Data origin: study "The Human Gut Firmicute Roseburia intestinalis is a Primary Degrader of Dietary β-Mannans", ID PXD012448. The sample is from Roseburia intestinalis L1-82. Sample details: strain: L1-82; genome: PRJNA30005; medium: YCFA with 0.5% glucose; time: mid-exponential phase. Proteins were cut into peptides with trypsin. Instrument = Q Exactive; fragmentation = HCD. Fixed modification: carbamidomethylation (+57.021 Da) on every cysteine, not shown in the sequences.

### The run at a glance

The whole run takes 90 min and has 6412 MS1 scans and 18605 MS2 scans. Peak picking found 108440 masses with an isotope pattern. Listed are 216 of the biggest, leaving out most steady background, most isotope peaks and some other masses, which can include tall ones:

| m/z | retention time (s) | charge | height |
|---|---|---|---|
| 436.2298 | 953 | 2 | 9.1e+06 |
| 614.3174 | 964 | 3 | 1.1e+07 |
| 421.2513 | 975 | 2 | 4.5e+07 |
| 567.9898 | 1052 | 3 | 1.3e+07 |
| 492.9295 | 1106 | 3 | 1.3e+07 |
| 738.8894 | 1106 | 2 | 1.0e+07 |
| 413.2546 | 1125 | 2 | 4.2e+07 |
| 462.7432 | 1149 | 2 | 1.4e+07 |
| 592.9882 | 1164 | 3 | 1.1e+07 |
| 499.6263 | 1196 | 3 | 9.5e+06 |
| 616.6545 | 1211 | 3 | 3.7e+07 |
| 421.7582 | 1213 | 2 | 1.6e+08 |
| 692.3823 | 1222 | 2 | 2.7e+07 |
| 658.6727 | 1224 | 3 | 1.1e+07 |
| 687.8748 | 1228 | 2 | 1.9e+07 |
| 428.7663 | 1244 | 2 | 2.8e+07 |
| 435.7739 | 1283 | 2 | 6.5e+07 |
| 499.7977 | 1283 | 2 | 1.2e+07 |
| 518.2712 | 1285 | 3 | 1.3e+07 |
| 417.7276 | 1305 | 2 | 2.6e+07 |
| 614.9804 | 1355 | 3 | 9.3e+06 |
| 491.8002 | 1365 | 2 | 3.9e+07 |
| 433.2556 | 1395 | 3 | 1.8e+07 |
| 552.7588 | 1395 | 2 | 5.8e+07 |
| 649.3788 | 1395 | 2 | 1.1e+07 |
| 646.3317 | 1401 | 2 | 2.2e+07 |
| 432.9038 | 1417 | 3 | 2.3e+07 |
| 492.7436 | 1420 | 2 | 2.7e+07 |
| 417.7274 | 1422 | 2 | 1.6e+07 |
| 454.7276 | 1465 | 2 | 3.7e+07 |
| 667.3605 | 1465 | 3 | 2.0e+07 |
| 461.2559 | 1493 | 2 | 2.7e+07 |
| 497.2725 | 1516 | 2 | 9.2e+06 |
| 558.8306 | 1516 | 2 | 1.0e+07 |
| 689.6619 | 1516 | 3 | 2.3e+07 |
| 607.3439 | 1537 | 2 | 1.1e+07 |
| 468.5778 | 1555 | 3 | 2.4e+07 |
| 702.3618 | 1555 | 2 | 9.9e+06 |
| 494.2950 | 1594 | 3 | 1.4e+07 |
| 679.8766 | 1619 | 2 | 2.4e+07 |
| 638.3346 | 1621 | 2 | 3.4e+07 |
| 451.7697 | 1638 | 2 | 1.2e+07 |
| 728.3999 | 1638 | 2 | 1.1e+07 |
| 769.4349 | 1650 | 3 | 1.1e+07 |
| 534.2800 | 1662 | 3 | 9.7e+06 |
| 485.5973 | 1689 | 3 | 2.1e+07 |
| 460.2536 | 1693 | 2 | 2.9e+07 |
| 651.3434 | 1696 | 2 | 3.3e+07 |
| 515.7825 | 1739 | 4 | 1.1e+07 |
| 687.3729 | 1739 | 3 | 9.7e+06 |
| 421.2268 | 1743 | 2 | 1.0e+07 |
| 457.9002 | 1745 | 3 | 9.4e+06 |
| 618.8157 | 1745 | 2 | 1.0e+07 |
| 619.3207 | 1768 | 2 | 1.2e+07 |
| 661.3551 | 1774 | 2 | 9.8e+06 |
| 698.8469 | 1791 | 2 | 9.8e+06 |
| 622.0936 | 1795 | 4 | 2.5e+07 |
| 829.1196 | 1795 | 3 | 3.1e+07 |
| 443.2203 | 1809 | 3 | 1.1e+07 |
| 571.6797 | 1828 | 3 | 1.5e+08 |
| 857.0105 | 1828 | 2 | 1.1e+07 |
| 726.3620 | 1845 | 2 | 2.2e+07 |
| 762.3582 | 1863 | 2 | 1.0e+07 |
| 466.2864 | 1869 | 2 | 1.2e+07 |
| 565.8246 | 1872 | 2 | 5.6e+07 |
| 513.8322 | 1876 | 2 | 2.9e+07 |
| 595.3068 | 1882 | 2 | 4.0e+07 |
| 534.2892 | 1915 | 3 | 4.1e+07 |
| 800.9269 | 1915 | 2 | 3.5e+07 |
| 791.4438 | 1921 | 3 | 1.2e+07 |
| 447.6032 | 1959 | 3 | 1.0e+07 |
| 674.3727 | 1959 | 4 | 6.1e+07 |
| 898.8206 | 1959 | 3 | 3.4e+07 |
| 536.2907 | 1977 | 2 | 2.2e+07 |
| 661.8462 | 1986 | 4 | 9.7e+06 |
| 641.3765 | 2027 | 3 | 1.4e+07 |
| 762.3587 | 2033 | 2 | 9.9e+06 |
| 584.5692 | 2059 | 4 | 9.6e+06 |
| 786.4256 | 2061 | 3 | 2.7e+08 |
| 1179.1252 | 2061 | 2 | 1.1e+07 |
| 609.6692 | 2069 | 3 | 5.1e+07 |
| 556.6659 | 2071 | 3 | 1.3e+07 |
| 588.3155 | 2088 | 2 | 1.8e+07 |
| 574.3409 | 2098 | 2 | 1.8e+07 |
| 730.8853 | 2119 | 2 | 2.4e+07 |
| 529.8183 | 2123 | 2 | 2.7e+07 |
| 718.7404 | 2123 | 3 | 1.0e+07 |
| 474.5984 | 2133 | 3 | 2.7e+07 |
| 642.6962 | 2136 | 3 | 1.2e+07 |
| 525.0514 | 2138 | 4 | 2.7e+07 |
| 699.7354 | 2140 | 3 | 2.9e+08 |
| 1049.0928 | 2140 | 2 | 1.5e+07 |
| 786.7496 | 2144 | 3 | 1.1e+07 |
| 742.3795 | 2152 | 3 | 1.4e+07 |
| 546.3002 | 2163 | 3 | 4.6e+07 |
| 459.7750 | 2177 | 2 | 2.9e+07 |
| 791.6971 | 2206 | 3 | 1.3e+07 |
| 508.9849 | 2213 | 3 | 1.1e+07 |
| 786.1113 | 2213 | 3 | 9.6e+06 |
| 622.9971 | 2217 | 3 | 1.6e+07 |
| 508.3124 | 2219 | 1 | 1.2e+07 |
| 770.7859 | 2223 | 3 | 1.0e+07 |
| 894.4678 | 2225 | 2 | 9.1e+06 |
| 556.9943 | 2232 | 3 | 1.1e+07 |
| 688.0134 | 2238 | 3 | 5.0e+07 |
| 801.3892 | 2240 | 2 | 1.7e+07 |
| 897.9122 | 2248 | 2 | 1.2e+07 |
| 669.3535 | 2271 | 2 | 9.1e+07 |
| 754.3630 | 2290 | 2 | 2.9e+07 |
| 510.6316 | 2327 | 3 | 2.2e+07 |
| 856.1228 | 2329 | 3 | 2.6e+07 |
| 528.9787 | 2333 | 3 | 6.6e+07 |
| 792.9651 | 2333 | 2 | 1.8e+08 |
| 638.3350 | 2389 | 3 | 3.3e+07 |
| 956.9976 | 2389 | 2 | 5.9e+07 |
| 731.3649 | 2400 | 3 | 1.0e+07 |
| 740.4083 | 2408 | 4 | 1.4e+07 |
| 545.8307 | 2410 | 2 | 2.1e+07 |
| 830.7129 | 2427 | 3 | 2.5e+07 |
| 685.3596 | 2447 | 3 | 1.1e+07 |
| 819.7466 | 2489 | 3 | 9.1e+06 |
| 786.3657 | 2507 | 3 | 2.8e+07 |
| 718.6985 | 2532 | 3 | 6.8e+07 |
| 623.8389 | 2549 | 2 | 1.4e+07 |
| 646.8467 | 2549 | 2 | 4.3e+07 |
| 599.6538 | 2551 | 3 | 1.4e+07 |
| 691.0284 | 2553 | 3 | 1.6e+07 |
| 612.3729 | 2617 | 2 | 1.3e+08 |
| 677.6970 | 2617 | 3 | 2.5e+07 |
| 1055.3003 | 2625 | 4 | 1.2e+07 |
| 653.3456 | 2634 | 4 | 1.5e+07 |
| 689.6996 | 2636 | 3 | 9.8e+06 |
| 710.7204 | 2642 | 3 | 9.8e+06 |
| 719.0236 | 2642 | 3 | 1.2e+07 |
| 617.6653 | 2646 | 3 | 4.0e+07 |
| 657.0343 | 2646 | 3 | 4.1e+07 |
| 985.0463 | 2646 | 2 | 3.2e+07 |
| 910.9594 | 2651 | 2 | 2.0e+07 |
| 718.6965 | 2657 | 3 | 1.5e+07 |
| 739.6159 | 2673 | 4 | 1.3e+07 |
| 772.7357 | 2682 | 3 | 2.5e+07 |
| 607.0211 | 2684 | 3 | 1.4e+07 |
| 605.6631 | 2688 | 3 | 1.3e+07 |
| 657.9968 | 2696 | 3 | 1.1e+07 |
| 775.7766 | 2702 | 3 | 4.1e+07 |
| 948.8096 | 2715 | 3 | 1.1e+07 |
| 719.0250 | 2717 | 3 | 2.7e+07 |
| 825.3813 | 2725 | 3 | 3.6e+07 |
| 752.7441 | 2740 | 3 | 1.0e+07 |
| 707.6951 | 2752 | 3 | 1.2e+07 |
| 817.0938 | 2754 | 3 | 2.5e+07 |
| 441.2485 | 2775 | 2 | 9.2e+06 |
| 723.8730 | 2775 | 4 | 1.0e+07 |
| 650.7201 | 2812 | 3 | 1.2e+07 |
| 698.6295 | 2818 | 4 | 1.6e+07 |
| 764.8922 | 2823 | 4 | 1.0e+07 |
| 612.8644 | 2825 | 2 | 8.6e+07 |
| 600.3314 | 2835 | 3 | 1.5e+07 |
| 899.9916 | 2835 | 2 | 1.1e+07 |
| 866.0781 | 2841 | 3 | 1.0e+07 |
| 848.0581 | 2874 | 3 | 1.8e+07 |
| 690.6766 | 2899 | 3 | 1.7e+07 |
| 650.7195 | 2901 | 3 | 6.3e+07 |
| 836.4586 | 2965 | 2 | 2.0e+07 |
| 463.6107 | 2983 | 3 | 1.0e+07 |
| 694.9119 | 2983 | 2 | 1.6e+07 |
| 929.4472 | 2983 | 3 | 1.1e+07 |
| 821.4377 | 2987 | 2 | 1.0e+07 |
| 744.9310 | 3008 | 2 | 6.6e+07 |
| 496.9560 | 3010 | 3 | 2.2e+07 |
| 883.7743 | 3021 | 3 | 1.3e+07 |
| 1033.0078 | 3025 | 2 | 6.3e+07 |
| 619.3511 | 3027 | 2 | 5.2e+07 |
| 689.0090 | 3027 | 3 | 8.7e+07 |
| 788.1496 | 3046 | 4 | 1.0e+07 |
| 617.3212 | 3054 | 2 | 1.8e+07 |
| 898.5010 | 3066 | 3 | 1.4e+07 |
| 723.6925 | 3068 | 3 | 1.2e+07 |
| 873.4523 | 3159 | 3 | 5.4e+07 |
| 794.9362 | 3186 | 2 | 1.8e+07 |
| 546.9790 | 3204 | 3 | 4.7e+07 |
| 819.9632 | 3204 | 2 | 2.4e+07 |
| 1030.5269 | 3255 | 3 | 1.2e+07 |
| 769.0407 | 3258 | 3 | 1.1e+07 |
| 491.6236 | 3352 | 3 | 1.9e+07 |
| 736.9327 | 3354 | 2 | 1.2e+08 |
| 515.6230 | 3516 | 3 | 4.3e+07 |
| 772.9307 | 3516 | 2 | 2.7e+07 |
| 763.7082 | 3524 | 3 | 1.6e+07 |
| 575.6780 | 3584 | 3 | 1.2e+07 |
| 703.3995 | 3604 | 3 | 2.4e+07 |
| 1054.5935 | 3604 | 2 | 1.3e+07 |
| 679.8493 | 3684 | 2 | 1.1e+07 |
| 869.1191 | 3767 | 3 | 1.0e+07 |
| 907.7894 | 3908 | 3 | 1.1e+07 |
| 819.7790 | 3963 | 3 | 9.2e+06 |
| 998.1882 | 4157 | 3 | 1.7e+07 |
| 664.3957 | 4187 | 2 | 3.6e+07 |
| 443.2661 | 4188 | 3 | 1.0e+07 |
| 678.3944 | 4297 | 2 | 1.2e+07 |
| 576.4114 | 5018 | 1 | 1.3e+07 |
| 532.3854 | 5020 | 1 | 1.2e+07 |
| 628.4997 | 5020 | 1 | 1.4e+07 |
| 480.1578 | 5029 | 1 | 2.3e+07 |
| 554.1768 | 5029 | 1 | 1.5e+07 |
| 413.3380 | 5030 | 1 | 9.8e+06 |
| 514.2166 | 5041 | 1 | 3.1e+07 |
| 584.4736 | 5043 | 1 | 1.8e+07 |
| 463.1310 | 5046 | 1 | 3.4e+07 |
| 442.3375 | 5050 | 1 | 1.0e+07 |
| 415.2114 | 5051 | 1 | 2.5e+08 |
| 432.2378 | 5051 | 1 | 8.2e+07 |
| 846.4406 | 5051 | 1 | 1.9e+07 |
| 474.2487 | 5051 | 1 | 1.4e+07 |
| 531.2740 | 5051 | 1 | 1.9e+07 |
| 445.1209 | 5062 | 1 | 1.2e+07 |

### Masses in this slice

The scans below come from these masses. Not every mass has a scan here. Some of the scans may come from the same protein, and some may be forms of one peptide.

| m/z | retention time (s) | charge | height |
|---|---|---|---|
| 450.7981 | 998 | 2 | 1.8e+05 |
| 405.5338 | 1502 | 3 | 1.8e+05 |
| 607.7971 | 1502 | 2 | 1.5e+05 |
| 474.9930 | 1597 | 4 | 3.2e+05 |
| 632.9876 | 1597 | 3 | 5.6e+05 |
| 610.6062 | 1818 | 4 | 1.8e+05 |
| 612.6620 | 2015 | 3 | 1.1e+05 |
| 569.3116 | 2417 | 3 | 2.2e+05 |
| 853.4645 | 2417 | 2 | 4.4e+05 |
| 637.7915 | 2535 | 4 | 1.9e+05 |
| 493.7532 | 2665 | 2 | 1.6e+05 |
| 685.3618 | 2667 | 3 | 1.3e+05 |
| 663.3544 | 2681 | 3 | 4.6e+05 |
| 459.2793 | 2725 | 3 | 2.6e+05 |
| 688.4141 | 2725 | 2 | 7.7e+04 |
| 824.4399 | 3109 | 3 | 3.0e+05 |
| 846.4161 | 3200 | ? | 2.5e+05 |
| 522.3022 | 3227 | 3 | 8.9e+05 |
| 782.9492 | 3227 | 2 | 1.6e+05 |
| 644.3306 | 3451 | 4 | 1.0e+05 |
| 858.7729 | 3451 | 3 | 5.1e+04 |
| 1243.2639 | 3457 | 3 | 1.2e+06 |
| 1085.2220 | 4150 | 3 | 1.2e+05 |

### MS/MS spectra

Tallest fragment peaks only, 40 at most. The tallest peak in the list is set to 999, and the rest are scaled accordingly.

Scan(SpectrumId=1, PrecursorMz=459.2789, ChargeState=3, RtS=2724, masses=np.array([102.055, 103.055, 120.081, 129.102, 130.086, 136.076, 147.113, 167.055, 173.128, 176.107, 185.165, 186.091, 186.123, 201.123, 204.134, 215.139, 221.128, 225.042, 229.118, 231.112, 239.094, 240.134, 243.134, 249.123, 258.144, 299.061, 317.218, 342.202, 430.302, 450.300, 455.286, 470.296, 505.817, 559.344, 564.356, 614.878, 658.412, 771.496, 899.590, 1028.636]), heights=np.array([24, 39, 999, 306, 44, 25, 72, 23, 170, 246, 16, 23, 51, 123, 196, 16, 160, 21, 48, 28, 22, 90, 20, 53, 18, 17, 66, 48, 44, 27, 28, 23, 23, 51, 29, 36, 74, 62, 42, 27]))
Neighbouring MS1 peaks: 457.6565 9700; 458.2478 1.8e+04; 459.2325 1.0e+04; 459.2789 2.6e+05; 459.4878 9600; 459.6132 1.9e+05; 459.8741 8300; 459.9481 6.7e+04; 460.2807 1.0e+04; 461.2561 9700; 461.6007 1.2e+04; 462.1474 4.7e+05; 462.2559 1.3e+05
Fragment annotation: {"120.081": "immonium F", "129.102": "y1-H2O", "204.134": "y2", "173.128": "internal TV-CO", "221.128": "a2", "201.123": "internal TV", "240.134": "internal EK-H2O", "658.412": "y6", "147.113": "y1", "317.218": "y3", "771.496": "y7", "249.123": "b2", "559.344": "y5", "186.123": "y2-H2O", "342.202": "internal LVE", "229.118": "internal VE", "130.086": "y1-NH3", "430.302": "y4", "899.590": "y8", "614.878": "y11++", "564.356": "y10++", "231.112": "b2-H2O", "455.286": "internal LVEL", "450.300": "y8++", "1028.636": "y9", "102.055": "immonium E", "470.296": "internal VEKL", "505.817": "y9-H2O++", "243.134": "internal EL", "258.144": "internal EK", "215.139": "internal EL-CO"}
Candidate sequences:
* FTVEKLVELIGK | very strong, 99%
Source protein: Protein phosphatase 2C (stp_1, C7GGW2)

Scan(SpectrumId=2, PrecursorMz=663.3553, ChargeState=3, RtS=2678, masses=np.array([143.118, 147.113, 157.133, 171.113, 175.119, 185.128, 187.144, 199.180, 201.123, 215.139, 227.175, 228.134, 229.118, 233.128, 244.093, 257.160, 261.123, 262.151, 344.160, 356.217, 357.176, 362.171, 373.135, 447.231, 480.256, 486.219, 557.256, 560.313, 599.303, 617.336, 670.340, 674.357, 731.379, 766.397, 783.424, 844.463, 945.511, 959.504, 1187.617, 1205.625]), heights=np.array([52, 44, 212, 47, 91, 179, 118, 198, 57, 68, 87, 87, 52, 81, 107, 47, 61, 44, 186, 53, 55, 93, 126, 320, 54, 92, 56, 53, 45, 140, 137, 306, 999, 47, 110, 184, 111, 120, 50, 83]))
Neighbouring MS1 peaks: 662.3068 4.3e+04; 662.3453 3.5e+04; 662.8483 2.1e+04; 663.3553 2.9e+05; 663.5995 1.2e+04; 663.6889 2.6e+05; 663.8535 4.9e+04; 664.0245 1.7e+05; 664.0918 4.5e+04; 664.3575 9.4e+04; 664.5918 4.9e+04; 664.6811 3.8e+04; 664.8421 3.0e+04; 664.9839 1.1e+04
Fragment annotation: {"731.379": "y8", "447.231": "y4", "674.357": "y7", "157.133": "a2", "199.180": "internal II-CO", "344.160": "internal PYT-H2O", "844.463": "y9", "185.128": "b2", "617.336": "y6", "670.340": "b6", "373.135": "internal NEE", "187.144": "internal TI-CO", "945.511": "y10", "783.424": "b7", "244.093": "internal NE", "362.171": "internal PYT", "486.219": "internal INEE", "175.119": "y1", "227.175": "internal II", "228.134": "internal IN", "1205.625": "y12", "233.128": "internal PY-CO", "215.139": "internal TI", "261.123": "internal PY", "357.176": "internal INE", "560.313": "y5", "143.118": "internal IG-CO", "1187.617": "y12-H2O", "766.397": "b7-NH3", "171.113": "internal IG", "262.151": "y2"}
Candidate sequences:
* AIINEELPYTIGGGIGQSR | very strong, 99%
Source protein: Aspartate--ammonia ligase (asnA, A0AAQ2Z8E3)

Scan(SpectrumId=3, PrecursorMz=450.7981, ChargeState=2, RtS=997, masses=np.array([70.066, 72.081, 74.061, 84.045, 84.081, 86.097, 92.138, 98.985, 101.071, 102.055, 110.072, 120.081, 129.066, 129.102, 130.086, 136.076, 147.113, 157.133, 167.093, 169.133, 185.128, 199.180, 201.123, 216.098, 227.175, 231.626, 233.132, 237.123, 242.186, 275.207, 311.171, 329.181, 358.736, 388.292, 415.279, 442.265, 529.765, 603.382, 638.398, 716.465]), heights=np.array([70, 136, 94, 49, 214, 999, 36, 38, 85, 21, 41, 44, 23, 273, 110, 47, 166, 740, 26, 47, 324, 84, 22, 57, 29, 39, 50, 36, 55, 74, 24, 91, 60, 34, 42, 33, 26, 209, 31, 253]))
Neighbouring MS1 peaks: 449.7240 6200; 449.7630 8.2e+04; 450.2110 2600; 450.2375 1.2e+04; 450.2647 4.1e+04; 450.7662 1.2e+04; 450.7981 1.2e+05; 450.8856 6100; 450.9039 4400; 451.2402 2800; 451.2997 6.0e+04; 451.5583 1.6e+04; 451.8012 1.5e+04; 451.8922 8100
Fragment annotation: {"86.097": "immonium L/I", "157.133": "a2", "185.128": "b2", "129.102": "y1-H2O", "716.465": "y6", "84.081": "immonium K-NH3", "603.382": "y5", "147.113": "y1", "130.086": "y1-NH3", "329.181": "internal LSQ", "101.071": "immonium Q", "199.180": "internal LL-CO", "275.207": "y2", "358.736": "y6++", "216.098": "internal SQ", "242.186": "internal LK", "84.045": "immonium Q-NH3", "415.279": "y7++", "388.292": "y3", "442.265": "internal LLSQ", "227.175": "internal LL", "311.171": "internal LSQ-H2O", "201.123": "internal LS"}
Candidate sequences:
* ALLSQLKK | very strong, 99%
Source protein: Aspartate--ammonia ligase (asnA, A0AAQ2Z8E3)

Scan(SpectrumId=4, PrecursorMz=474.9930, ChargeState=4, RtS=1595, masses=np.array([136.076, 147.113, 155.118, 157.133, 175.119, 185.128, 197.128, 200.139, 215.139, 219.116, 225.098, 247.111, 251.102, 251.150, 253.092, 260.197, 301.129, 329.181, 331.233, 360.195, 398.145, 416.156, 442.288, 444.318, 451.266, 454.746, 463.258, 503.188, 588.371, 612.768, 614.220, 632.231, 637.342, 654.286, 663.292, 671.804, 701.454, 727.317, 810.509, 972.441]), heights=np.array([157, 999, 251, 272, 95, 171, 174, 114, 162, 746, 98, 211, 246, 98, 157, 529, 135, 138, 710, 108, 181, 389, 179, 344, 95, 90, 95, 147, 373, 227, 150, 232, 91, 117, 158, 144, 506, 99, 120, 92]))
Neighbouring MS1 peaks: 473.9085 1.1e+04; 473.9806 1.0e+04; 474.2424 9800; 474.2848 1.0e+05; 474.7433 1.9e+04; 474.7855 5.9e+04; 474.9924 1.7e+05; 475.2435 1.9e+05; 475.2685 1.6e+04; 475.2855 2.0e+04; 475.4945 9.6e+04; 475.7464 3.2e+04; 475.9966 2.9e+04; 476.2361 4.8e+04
Fragment annotation: {"147.113": "y1", "331.233": "y3", "260.197": "y2", "416.156": "b3", "444.318": "y4", "157.133": "internal IA-CO", "251.102": "a2", "632.231": "b5", "612.768": "b10++", "398.145": "b3-H2O", "185.128": "internal IA", "663.292": "b11++", "136.076": "immonium Y", "253.092": "internal HD", "614.220": "b5-H2O", "503.188": "b4", "301.129": "internal YH", "654.286": "b11-H2O++", "727.317": "b12++", "225.098": "internal HS", "251.150": "internal LH", "463.258": "y8++", "972.441": "b8", "454.746": "y8-NH3++"}
Candidate sequences:
* DYHSELNLHDTQIAIK | very strong, 99%
Source protein: Aspartate--ammonia ligase (asnA, A0AAQ2Z8E3)

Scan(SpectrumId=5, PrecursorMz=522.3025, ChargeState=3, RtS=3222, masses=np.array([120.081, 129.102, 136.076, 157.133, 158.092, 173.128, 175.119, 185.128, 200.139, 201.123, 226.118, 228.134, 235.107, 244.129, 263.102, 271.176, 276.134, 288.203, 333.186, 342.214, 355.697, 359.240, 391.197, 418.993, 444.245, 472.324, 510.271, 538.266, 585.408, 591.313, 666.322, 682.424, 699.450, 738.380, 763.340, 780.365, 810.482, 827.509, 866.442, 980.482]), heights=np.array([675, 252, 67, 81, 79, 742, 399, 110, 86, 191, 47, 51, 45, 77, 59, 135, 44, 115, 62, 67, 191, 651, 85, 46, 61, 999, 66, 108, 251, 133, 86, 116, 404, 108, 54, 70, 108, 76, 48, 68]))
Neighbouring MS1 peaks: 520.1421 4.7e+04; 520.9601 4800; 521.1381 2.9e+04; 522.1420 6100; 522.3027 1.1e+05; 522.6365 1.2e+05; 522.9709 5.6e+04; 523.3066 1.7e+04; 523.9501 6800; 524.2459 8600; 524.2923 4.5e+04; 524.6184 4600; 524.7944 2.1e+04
Fragment annotation: {"472.324": "y4", "173.128": "a2", "120.081": "immonium F", "359.240": "y3", "699.450": "y6", "175.119": "y1", "585.408": "y5", "201.123": "b2", "271.176": "y2-NH3", "591.313": "b5", "682.424": "y6-NH3", "288.203": "y2", "185.128": "internal LA", "738.380": "b6", "538.266": "internal KDFF", "810.482": "y7-NH3", "200.139": "internal NL-CO", "391.197": "internal KDF", "157.133": "internal LA-CO", "158.092": "y1-NH3", "244.129": "internal KD", "827.509": "y7", "980.482": "b8", "342.214": "y3-NH3", "444.245": "b4", "263.102": "internal DF", "228.134": "internal NL", "866.442": "b7", "235.107": "internal DF-CO", "276.134": "internal FQ"}
Candidate sequences:
* TVKDFFQNLLALR | very strong, 99%
Source protein: Aspartate--ammonia ligase (asnA, A0AAQ2Z8E3)

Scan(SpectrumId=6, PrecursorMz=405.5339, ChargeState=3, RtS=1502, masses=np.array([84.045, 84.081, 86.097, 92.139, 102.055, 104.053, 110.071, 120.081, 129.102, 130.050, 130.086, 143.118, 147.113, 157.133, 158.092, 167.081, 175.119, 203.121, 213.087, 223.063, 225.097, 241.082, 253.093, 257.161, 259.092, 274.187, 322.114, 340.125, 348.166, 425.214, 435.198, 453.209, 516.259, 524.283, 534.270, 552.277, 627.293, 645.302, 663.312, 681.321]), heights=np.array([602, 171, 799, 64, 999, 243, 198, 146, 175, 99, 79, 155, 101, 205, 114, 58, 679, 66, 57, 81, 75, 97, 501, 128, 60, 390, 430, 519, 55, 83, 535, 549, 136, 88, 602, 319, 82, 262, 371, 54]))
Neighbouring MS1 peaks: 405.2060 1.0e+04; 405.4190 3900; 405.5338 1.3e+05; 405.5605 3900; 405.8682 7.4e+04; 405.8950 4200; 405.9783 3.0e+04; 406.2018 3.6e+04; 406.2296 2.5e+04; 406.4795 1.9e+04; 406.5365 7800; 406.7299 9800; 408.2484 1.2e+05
Fragment annotation: {"102.055": "immonium E", "86.097": "immonium L/I", "175.119": "y1", "84.045": "immonium E-H2O", "534.270": "y4", "453.209": "b4", "435.198": "b4-H2O", "340.125": "b3", "253.093": "b2", "322.114": "b3-H2O", "274.187": "y2", "663.312": "y5", "552.277": "b5", "645.302": "y5-H2O", "104.053": "immonium M", "110.071": "immonium H", "516.259": "y4-H2O", "257.161": "y2-NH3", "158.092": "y1-NH3", "241.082": "internal EE-H2O", "524.283": "a5", "425.214": "a4", "225.097": "a2", "259.092": "internal EE", "681.321": "b6"}
Candidate sequences:
* DHSLVEEMVR | very strong, 99%
Source protein: Protein phosphatase 2C (stp_1, C7GGW2)

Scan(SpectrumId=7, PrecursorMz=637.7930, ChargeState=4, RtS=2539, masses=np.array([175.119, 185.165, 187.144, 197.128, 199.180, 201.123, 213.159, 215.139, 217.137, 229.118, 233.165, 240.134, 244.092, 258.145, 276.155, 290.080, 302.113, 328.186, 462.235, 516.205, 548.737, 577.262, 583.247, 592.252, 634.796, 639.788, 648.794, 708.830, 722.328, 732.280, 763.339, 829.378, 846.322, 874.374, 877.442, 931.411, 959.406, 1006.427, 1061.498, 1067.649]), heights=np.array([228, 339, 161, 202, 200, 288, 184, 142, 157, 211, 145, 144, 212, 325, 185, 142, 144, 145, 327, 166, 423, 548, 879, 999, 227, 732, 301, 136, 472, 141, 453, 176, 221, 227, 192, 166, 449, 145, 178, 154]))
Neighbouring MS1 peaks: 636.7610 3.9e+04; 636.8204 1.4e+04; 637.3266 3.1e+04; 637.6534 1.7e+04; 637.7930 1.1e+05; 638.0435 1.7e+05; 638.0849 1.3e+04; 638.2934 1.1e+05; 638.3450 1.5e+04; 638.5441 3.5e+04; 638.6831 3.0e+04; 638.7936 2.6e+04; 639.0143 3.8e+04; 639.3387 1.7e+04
Fragment annotation: {"592.252": "b10++", "583.247": "b10-H2O++", "639.788": "b11-H2O++", "577.262": "y4", "722.328": "b12++", "763.339": "y5", "959.406": "b8", "548.737": "b9++", "462.235": "y3", "258.145": "y2-H2O", "648.794": "b11++", "201.123": "internal SI", "874.374": "y6-NH3", "846.322": "b7", "244.092": "internal DQ", "276.155": "y2", "829.378": "b14++", "931.411": "a8", "516.205": "b4", "1006.427": "y7", "302.113": "internal WD", "732.280": "b6"}
Candidate sequences:
* RDEDTDNIHSIFVDQWDWEK | very strong, 99%
Source protein: Aspartate--ammonia ligase (asnA, A0AAQ2Z8E3)

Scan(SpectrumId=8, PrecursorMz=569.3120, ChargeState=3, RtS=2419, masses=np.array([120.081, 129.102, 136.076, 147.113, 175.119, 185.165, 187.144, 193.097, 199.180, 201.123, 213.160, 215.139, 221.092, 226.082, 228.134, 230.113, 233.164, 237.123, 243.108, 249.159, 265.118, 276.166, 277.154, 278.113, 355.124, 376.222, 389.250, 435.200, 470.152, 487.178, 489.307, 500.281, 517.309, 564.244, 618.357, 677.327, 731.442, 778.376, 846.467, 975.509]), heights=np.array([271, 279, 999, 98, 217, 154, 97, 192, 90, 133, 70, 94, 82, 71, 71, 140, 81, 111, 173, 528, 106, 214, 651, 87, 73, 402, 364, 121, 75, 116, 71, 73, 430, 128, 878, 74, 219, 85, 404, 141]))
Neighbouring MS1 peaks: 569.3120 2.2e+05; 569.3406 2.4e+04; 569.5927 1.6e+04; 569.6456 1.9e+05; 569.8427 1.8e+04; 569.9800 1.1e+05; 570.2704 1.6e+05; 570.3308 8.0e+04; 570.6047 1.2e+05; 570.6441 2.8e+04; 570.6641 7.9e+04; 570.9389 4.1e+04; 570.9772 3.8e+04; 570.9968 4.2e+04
Fragment annotation: {"136.076": "immonium Y", "618.357": "y5", "277.154": "b2", "249.159": "a2", "517.309": "y4", "846.467": "y7", "376.222": "b3", "389.250": "y3", "731.442": "y6", "175.119": "y1", "276.166": "y2", "243.108": "internal NQ", "185.165": "internal VI-CO", "975.509": "y8", "230.113": "internal TQ", "487.178": "internal NQED", "187.144": "internal IT-CO", "215.139": "internal IT", "500.281": "y4-NH3", "228.134": "internal IN", "489.307": "b4", "213.160": "internal VI"}
Candidate sequences:
* LYVINQEDITQITR | very strong, 99%
Source protein: Protein phosphatase 2C (stp_1, C7GGW2)

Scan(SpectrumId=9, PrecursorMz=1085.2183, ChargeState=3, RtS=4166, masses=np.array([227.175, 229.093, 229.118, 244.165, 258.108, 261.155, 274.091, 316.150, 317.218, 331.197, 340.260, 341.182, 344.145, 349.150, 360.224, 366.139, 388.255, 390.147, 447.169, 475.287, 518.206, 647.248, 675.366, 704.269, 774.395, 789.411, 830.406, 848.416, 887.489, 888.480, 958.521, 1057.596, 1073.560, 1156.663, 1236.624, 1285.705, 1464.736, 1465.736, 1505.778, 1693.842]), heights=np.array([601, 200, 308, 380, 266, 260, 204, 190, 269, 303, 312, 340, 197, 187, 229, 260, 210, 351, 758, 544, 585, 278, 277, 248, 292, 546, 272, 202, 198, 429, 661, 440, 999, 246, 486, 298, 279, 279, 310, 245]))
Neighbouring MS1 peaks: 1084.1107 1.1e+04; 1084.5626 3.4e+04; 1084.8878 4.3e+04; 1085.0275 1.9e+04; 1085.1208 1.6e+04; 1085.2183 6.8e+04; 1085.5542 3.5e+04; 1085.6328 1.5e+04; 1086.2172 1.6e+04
Fragment annotation: -
Candidate sequences: unassigned
Part of the spectrum fits: QMFGAEGYEVVAINDLTSPK, charge 2, m/z 1085.03; its peaks: y2 244.165, y3 331.197, y7 774.395, y8 887.489, y9 958.521, y10 1057.596, y11 1156.663, y12 1285.705, y14 1505.778

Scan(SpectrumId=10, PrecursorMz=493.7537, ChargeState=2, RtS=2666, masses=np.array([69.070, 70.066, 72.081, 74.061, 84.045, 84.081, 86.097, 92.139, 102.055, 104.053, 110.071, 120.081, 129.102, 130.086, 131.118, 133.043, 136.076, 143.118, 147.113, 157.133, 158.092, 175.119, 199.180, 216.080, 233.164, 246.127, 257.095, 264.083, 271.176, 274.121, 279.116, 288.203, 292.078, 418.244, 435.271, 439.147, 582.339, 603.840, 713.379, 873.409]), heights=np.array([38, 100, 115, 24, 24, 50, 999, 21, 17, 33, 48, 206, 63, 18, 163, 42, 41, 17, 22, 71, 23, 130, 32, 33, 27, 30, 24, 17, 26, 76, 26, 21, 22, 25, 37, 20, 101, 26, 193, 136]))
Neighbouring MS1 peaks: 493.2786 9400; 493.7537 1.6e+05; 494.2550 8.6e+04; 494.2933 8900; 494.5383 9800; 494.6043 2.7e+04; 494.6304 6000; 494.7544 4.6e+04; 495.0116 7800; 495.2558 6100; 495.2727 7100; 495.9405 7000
Fragment annotation: {"86.097": "immonium L/I", "120.081": "immonium F", "713.379": "y5", "873.409": "y6", "175.119": "y1", "582.339": "y4", "274.121": "b2", "133.043": "immonium C(cam)", "435.271": "y3", "104.053": "immonium M", "246.127": "a2", "279.116": "internal MF", "271.176": "y2-NH3", "418.244": "y3-NH3", "158.092": "y1-NH3", "292.078": "internal CM", "288.203": "y2", "439.147": "internal CMF", "264.083": "internal CM-CO"}
Candidate sequences:
* ICMFFLR | very strong, 99%
Source protein: Aspartate--ammonia ligase (asnA, A0AAQ2Z8E3)

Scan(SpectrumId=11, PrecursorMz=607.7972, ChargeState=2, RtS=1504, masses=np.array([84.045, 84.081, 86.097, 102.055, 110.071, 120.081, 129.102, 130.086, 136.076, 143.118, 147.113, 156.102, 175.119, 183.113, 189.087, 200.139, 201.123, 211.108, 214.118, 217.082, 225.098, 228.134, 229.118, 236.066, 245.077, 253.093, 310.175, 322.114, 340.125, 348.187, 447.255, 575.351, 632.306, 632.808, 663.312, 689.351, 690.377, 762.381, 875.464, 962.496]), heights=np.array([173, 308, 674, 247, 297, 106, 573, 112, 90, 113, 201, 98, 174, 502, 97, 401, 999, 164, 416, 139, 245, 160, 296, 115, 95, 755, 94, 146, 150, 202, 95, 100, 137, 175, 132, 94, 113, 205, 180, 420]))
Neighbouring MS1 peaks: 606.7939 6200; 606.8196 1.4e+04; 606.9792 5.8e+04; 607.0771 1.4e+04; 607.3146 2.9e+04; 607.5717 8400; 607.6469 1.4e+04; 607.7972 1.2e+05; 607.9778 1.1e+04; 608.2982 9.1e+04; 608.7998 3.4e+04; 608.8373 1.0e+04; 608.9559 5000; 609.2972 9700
Same neutral mass as scan 6, in a different charge state and at about the same time. Recurring here: scan 6's b2, b3, y1 and y5.
Fragment annotation: {"253.093": "b2", "86.097": "immonium L/I", "962.496": "y8", "110.071": "immonium H", "102.055": "immonium E", "225.098": "a2", "762.381": "y6", "875.464": "y7", "175.119": "y1", "84.045": "immonium E-H2O", "340.125": "b3", "322.114": "b3-H2O", "663.312": "y5"}
Candidate sequences:
* DHSLVEEMVR | very strong, 99%
Source protein: Protein phosphatase 2C (stp_1, C7GGW2)
Apparently also in the isolation window: EVVNLSEDEIDKVSNK, charge 3, m/z 606.64; its peaks: y1 147.113, b2 229.118, y3 348.187, y4 447.255, y5 575.351, y6 690.377

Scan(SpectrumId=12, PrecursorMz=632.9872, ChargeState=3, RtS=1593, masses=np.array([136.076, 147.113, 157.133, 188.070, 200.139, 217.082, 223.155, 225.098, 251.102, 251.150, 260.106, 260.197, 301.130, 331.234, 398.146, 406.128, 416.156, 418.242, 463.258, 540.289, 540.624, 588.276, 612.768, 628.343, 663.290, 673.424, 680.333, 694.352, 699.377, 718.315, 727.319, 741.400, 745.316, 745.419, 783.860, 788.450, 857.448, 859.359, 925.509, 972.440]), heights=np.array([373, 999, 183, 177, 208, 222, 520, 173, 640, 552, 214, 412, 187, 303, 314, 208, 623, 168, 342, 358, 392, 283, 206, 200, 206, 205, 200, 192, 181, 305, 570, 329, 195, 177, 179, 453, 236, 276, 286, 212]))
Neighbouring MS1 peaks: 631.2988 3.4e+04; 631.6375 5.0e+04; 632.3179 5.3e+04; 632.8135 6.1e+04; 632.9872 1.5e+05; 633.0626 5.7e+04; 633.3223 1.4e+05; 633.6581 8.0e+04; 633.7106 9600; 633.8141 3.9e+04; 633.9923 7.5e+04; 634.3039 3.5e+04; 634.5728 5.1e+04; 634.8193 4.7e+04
Same neutral mass as scan 4, at another charge and at about the same time. The peaks in common include that scan's b8, b10++, b11++, b12++, y1, y2, y3 and y8++.
Fragment annotation: {"147.113": "y1", "251.102": "a2", "416.156": "b3", "727.319": "b12++", "251.150": "internal LH", "223.155": "internal LH-CO", "788.450": "y7", "260.197": "y2", "540.624": "y14+++ iso1", "136.076": "immonium Y", "540.289": "y14+++", "463.258": "y8++", "741.400": "y13++", "398.146": "b3-H2O", "718.315": "b12-H2O++", "331.234": "y3", "925.509": "y8", "859.359": "b7", "217.082": "internal SE", "972.440": "b8", "663.290": "b11++", "612.768": "b10++", "673.424": "y6", "745.316": "b6", "301.130": "internal YH", "783.860": "b13++", "225.098": "internal HS"}
Candidate sequences:
* DYHSELNLHDTQIAIK | very strong, 99%
Source protein: Aspartate--ammonia ligase (asnA, A0AAQ2Z8E3)

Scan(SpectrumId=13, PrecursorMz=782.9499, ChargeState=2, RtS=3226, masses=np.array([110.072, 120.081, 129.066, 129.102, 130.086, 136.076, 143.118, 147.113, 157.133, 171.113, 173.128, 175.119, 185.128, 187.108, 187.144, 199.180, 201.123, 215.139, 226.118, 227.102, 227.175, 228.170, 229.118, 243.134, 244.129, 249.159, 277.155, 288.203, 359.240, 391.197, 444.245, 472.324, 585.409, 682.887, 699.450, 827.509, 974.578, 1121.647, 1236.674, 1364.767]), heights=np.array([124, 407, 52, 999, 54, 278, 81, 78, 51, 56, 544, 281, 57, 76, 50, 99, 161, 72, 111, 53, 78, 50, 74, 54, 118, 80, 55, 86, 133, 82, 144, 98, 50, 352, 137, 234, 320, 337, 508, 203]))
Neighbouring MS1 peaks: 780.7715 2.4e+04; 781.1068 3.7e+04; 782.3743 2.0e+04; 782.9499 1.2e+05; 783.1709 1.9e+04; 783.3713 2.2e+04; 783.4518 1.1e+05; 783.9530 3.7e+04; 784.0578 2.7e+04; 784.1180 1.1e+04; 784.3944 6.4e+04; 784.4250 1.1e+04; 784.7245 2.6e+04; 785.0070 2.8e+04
Same neutral mass as scan 5, at another charge and at about the same time. Shared peaks include scan 5's b4, y1, y2, y3, y4, y5, y6 and y7.
Fragment annotation: {"173.128": "a2", "1236.674": "y10", "120.081": "immonium F", "682.887": "y11++", "1121.647": "y9", "974.578": "y8", "175.119": "y1", "827.509": "y7", "1364.767": "y11", "201.123": "b2", "444.245": "b4", "699.450": "y6", "359.240": "y3", "244.129": "internal KD", "199.180": "internal LL-CO", "472.324": "y4", "288.203": "y2", "391.197": "internal KDF", "227.175": "internal LL", "185.128": "internal LA", "157.133": "internal LA-CO", "228.170": "internal VK", "585.409": "y5"}
Candidate sequences:
* TVKDFFQNLLALR | very strong, 99%
Source protein: Aspartate--ammonia ligase (asnA, A0AAQ2Z8E3)

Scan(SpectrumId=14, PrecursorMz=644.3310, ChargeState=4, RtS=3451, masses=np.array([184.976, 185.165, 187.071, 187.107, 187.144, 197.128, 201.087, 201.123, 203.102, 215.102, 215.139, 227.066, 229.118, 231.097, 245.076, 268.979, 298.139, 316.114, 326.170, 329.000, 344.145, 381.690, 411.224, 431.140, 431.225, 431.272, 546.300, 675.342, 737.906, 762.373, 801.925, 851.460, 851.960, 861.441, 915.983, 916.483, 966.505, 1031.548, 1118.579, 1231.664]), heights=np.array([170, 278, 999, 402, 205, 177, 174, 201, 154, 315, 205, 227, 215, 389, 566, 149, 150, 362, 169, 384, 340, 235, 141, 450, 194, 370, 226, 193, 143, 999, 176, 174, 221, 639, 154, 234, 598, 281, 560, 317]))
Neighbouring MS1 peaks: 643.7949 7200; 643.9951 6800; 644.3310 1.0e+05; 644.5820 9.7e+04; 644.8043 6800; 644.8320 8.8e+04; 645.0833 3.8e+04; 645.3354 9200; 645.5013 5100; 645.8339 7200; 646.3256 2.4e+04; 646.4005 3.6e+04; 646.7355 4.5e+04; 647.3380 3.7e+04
Fragment annotation: {"762.373": "y6", "187.071": "b2", "861.441": "y7", "966.505": "y17++", "245.076": "internal ED", "1118.579": "y10", "431.140": "b4", "187.107": "internal VS", "231.097": "internal TE", "431.272": "y3", "316.114": "b3", "344.145": "internal EDV", "1231.664": "y11", "215.102": "internal DV", "1031.548": "y9", "381.690": "y6++", "916.483": "y16++ iso1", "227.066": "internal ED-H2O", "546.300": "y4", "851.960": "y15++ iso1", "229.118": "internal EV", "215.139": "internal IT", "187.144": "internal IT-CO", "201.123": "internal LS", "431.225": "y7++", "675.342": "y5", "197.128": "internal IT-H2O", "801.925": "y14++", "201.087": "internal AE", "851.460": "y15++", "915.983": "y16++", "203.102": "internal TE-CO", "411.224": "y11+++"}
Candidate sequences:
* DAEDVITEVENKLSGIVSEDQKR | very strong, 99%
Source protein: Ferrous iron transport protein B (feoB_1, A0A173UU14)

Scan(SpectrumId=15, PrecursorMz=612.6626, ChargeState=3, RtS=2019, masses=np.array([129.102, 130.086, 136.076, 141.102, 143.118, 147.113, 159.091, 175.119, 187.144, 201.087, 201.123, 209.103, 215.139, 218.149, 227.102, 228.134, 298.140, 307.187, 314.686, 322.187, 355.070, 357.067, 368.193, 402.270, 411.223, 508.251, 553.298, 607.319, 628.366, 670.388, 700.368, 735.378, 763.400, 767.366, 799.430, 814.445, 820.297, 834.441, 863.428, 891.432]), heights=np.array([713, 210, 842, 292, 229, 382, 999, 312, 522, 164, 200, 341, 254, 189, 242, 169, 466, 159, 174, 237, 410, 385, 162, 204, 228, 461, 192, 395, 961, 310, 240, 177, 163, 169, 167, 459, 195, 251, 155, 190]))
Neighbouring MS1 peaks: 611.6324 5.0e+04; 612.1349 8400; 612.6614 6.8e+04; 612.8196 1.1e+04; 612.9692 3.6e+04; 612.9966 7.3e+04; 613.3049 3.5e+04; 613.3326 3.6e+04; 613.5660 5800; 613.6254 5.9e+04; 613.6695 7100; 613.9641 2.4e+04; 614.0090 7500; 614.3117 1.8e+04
Fragment annotation: {"159.091": "immonium W", "628.366": "y6", "129.102": "y1-H2O", "298.140": "internal PEA", "508.251": "b5", "814.445": "y7", "607.319": "b6", "147.113": "y1", "209.103": "b2", "227.102": "internal PE", "322.187": "b3", "411.223": "internal PEAI", "130.086": "y1-NH3", "402.270": "y4", "201.123": "y2-NH3", "891.432": "b9-H2O", "218.149": "y2", "735.378": "b7", "314.686": "y6++", "228.134": "internal VQ", "201.087": "internal EA", "368.193": "b7++"}
Candidate sequences:
* AHIGEVQSSLWPEAIAK | very strong, 99%
Source protein: Aspartate--ammonia ligase (asnA, A0AAQ2Z8E3)

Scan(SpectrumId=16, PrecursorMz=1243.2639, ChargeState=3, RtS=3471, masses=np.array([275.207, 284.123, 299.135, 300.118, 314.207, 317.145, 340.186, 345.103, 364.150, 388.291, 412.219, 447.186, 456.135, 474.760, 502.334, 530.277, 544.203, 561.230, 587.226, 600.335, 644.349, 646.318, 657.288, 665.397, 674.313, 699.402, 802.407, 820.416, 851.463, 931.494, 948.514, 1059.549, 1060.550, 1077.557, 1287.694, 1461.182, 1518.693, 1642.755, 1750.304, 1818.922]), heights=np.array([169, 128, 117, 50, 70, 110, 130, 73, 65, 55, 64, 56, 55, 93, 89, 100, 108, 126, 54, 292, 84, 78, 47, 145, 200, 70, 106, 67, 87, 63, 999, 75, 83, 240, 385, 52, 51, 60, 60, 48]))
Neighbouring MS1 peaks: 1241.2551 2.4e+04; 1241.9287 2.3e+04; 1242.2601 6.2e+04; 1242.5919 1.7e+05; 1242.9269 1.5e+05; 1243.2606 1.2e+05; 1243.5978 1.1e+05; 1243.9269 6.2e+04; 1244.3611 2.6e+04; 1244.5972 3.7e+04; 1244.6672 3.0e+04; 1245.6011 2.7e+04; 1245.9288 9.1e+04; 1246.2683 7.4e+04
Fragment annotation: -
Candidate sequences: unidentified

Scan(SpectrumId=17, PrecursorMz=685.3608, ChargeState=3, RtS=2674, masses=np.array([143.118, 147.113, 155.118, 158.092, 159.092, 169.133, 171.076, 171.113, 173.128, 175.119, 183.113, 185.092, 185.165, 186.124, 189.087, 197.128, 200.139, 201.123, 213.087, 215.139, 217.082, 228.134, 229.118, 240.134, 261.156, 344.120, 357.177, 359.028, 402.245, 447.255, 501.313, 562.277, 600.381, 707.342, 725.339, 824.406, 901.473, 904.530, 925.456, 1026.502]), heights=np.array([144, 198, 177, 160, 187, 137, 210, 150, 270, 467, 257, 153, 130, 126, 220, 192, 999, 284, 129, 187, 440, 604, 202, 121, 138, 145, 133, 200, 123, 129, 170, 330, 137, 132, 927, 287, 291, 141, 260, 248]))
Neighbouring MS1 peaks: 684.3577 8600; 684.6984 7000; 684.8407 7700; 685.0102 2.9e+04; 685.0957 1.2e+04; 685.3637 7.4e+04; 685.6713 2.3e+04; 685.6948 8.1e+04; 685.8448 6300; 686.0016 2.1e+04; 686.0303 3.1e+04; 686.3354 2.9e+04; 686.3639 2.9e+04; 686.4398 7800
Fragment annotation: {"200.139": "a2", "725.339": "y5", "228.134": "b2", "175.119": "y1", "562.277": "y4", "824.406": "y6", "201.123": "internal TV", "173.128": "internal TV-CO", "925.456": "y7", "183.113": "internal TV-H2O", "1026.502": "y8", "197.128": "internal TL-H2O", "215.139": "internal TL", "158.092": "y1-NH3", "357.177": "b3"}
Candidate sequences:
* NIETLKETVTTVYNCLR | very strong, 99%
Source protein: Aspartate--ammonia ligase (asnA, A0AAQ2Z8E3)

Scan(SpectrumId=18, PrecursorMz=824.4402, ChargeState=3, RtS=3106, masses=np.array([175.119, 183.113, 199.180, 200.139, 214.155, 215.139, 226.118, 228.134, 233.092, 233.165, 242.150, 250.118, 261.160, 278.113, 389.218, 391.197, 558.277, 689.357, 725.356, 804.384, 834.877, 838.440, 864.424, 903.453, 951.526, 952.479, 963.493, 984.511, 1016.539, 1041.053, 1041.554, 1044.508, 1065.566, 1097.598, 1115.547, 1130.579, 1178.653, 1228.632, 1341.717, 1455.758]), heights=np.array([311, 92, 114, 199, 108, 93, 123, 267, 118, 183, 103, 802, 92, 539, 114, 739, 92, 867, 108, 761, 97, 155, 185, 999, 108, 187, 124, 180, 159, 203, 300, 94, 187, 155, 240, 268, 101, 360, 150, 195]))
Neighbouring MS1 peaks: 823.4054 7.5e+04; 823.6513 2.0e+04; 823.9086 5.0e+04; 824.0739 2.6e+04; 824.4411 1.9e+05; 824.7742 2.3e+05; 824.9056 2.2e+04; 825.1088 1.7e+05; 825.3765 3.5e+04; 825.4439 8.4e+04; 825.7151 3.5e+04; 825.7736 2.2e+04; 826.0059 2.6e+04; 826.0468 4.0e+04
Fragment annotation: {"903.453": "y8", "689.357": "y6", "250.118": "a2", "804.384": "y7", "391.197": "b3", "278.113": "b2", "1228.632": "b11", "175.119": "y1", "1041.554": "y19++ iso1", "1130.579": "y10", "228.134": "internal LN", "1115.547": "b10", "1041.053": "y19++", "200.139": "internal LN-CO", "1455.758": "b13", "984.511": "y18++", "1016.539": "y9", "1097.598": "y20++", "1341.717": "b12", "1044.508": "b9", "558.277": "b10++"}
Candidate sequences:
* NYLIGDRPDAILNIVDGTNIER | very strong, 99%
Source protein: Ferrous iron transport protein B (feoB_1, A0A173UU14)

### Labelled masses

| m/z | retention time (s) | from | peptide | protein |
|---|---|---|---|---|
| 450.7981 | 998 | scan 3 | ALLSQLKK | asnA |
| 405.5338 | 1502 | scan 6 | DHSLVEEMVR | Protein phosphatase 2C (C7GGW2) |
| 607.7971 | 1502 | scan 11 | DHSLVEEMVR | Protein phosphatase 2C (C7GGW2) |
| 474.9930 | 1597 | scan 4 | DYHSELNLHDTQIAIK | asnA |
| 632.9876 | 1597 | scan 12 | DYHSELNLHDTQIAIK | asnA |
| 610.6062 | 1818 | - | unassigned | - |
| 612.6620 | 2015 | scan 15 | AHIGEVQSSLWPEAIAK | asnA |
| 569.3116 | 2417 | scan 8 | LYVINQEDITQITR | Protein phosphatase 2C (C7GGW2) |
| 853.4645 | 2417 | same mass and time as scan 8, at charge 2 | LYVINQEDITQITR | Protein phosphatase 2C (C7GGW2) |
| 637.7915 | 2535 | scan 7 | RDEDTDNIHSIFVDQWDWEK | asnA |
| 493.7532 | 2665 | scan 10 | ICMFFLR | asnA |
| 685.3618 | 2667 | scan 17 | NIETLKETVTTVYNCLR | asnA |
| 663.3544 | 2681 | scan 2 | AIINEELPYTIGGGIGQSR | asnA |
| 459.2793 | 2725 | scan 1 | FTVEKLVELIGK | Protein phosphatase 2C (C7GGW2) |
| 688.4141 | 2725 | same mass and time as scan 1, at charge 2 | FTVEKLVELIGK | Protein phosphatase 2C (C7GGW2) |
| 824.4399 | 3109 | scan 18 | NYLIGDRPDAILNIVDGTNIER | Ferrous iron transport protein B (A0A173UU14) |
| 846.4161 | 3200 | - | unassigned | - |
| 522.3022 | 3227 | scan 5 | TVKDFFQNLLALR | asnA |
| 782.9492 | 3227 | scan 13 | TVKDFFQNLLALR | asnA |
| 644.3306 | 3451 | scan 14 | DAEDVITEVENKLSGIVSEDQKR | Ferrous iron transport protein B (A0A173UU14) |
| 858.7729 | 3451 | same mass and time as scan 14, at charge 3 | DAEDVITEVENKLSGIVSEDQKR | Ferrous iron transport protein B (A0A173UU14) |
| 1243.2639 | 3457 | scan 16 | unassigned | - |
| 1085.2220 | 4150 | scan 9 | unassigned | - |

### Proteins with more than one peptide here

- Scans 1, 6, 8 and 11: 3 peptides of Protein phosphatase 2C (stp_1, C7GGW2). These scans cover residues 52-63 and 121-144 of its 248 residues.
- Scans 2, 3, 4, 5, 7, 10, 12, 13, 15 and 17: 8 peptides of Aspartate--ammonia ligase (asnA, A0AAQ2Z8E3). These scans cover residues 9-37, 112-131, 139-155, 262-269, 283-308 and 310-326 of its 336 residues.
- Scans 14 and 18: 2 peptides of Ferrous iron transport protein B (feoB_1, A0A173UU14). These scans cover residues 73-94 and 176-198 of its 730 residues.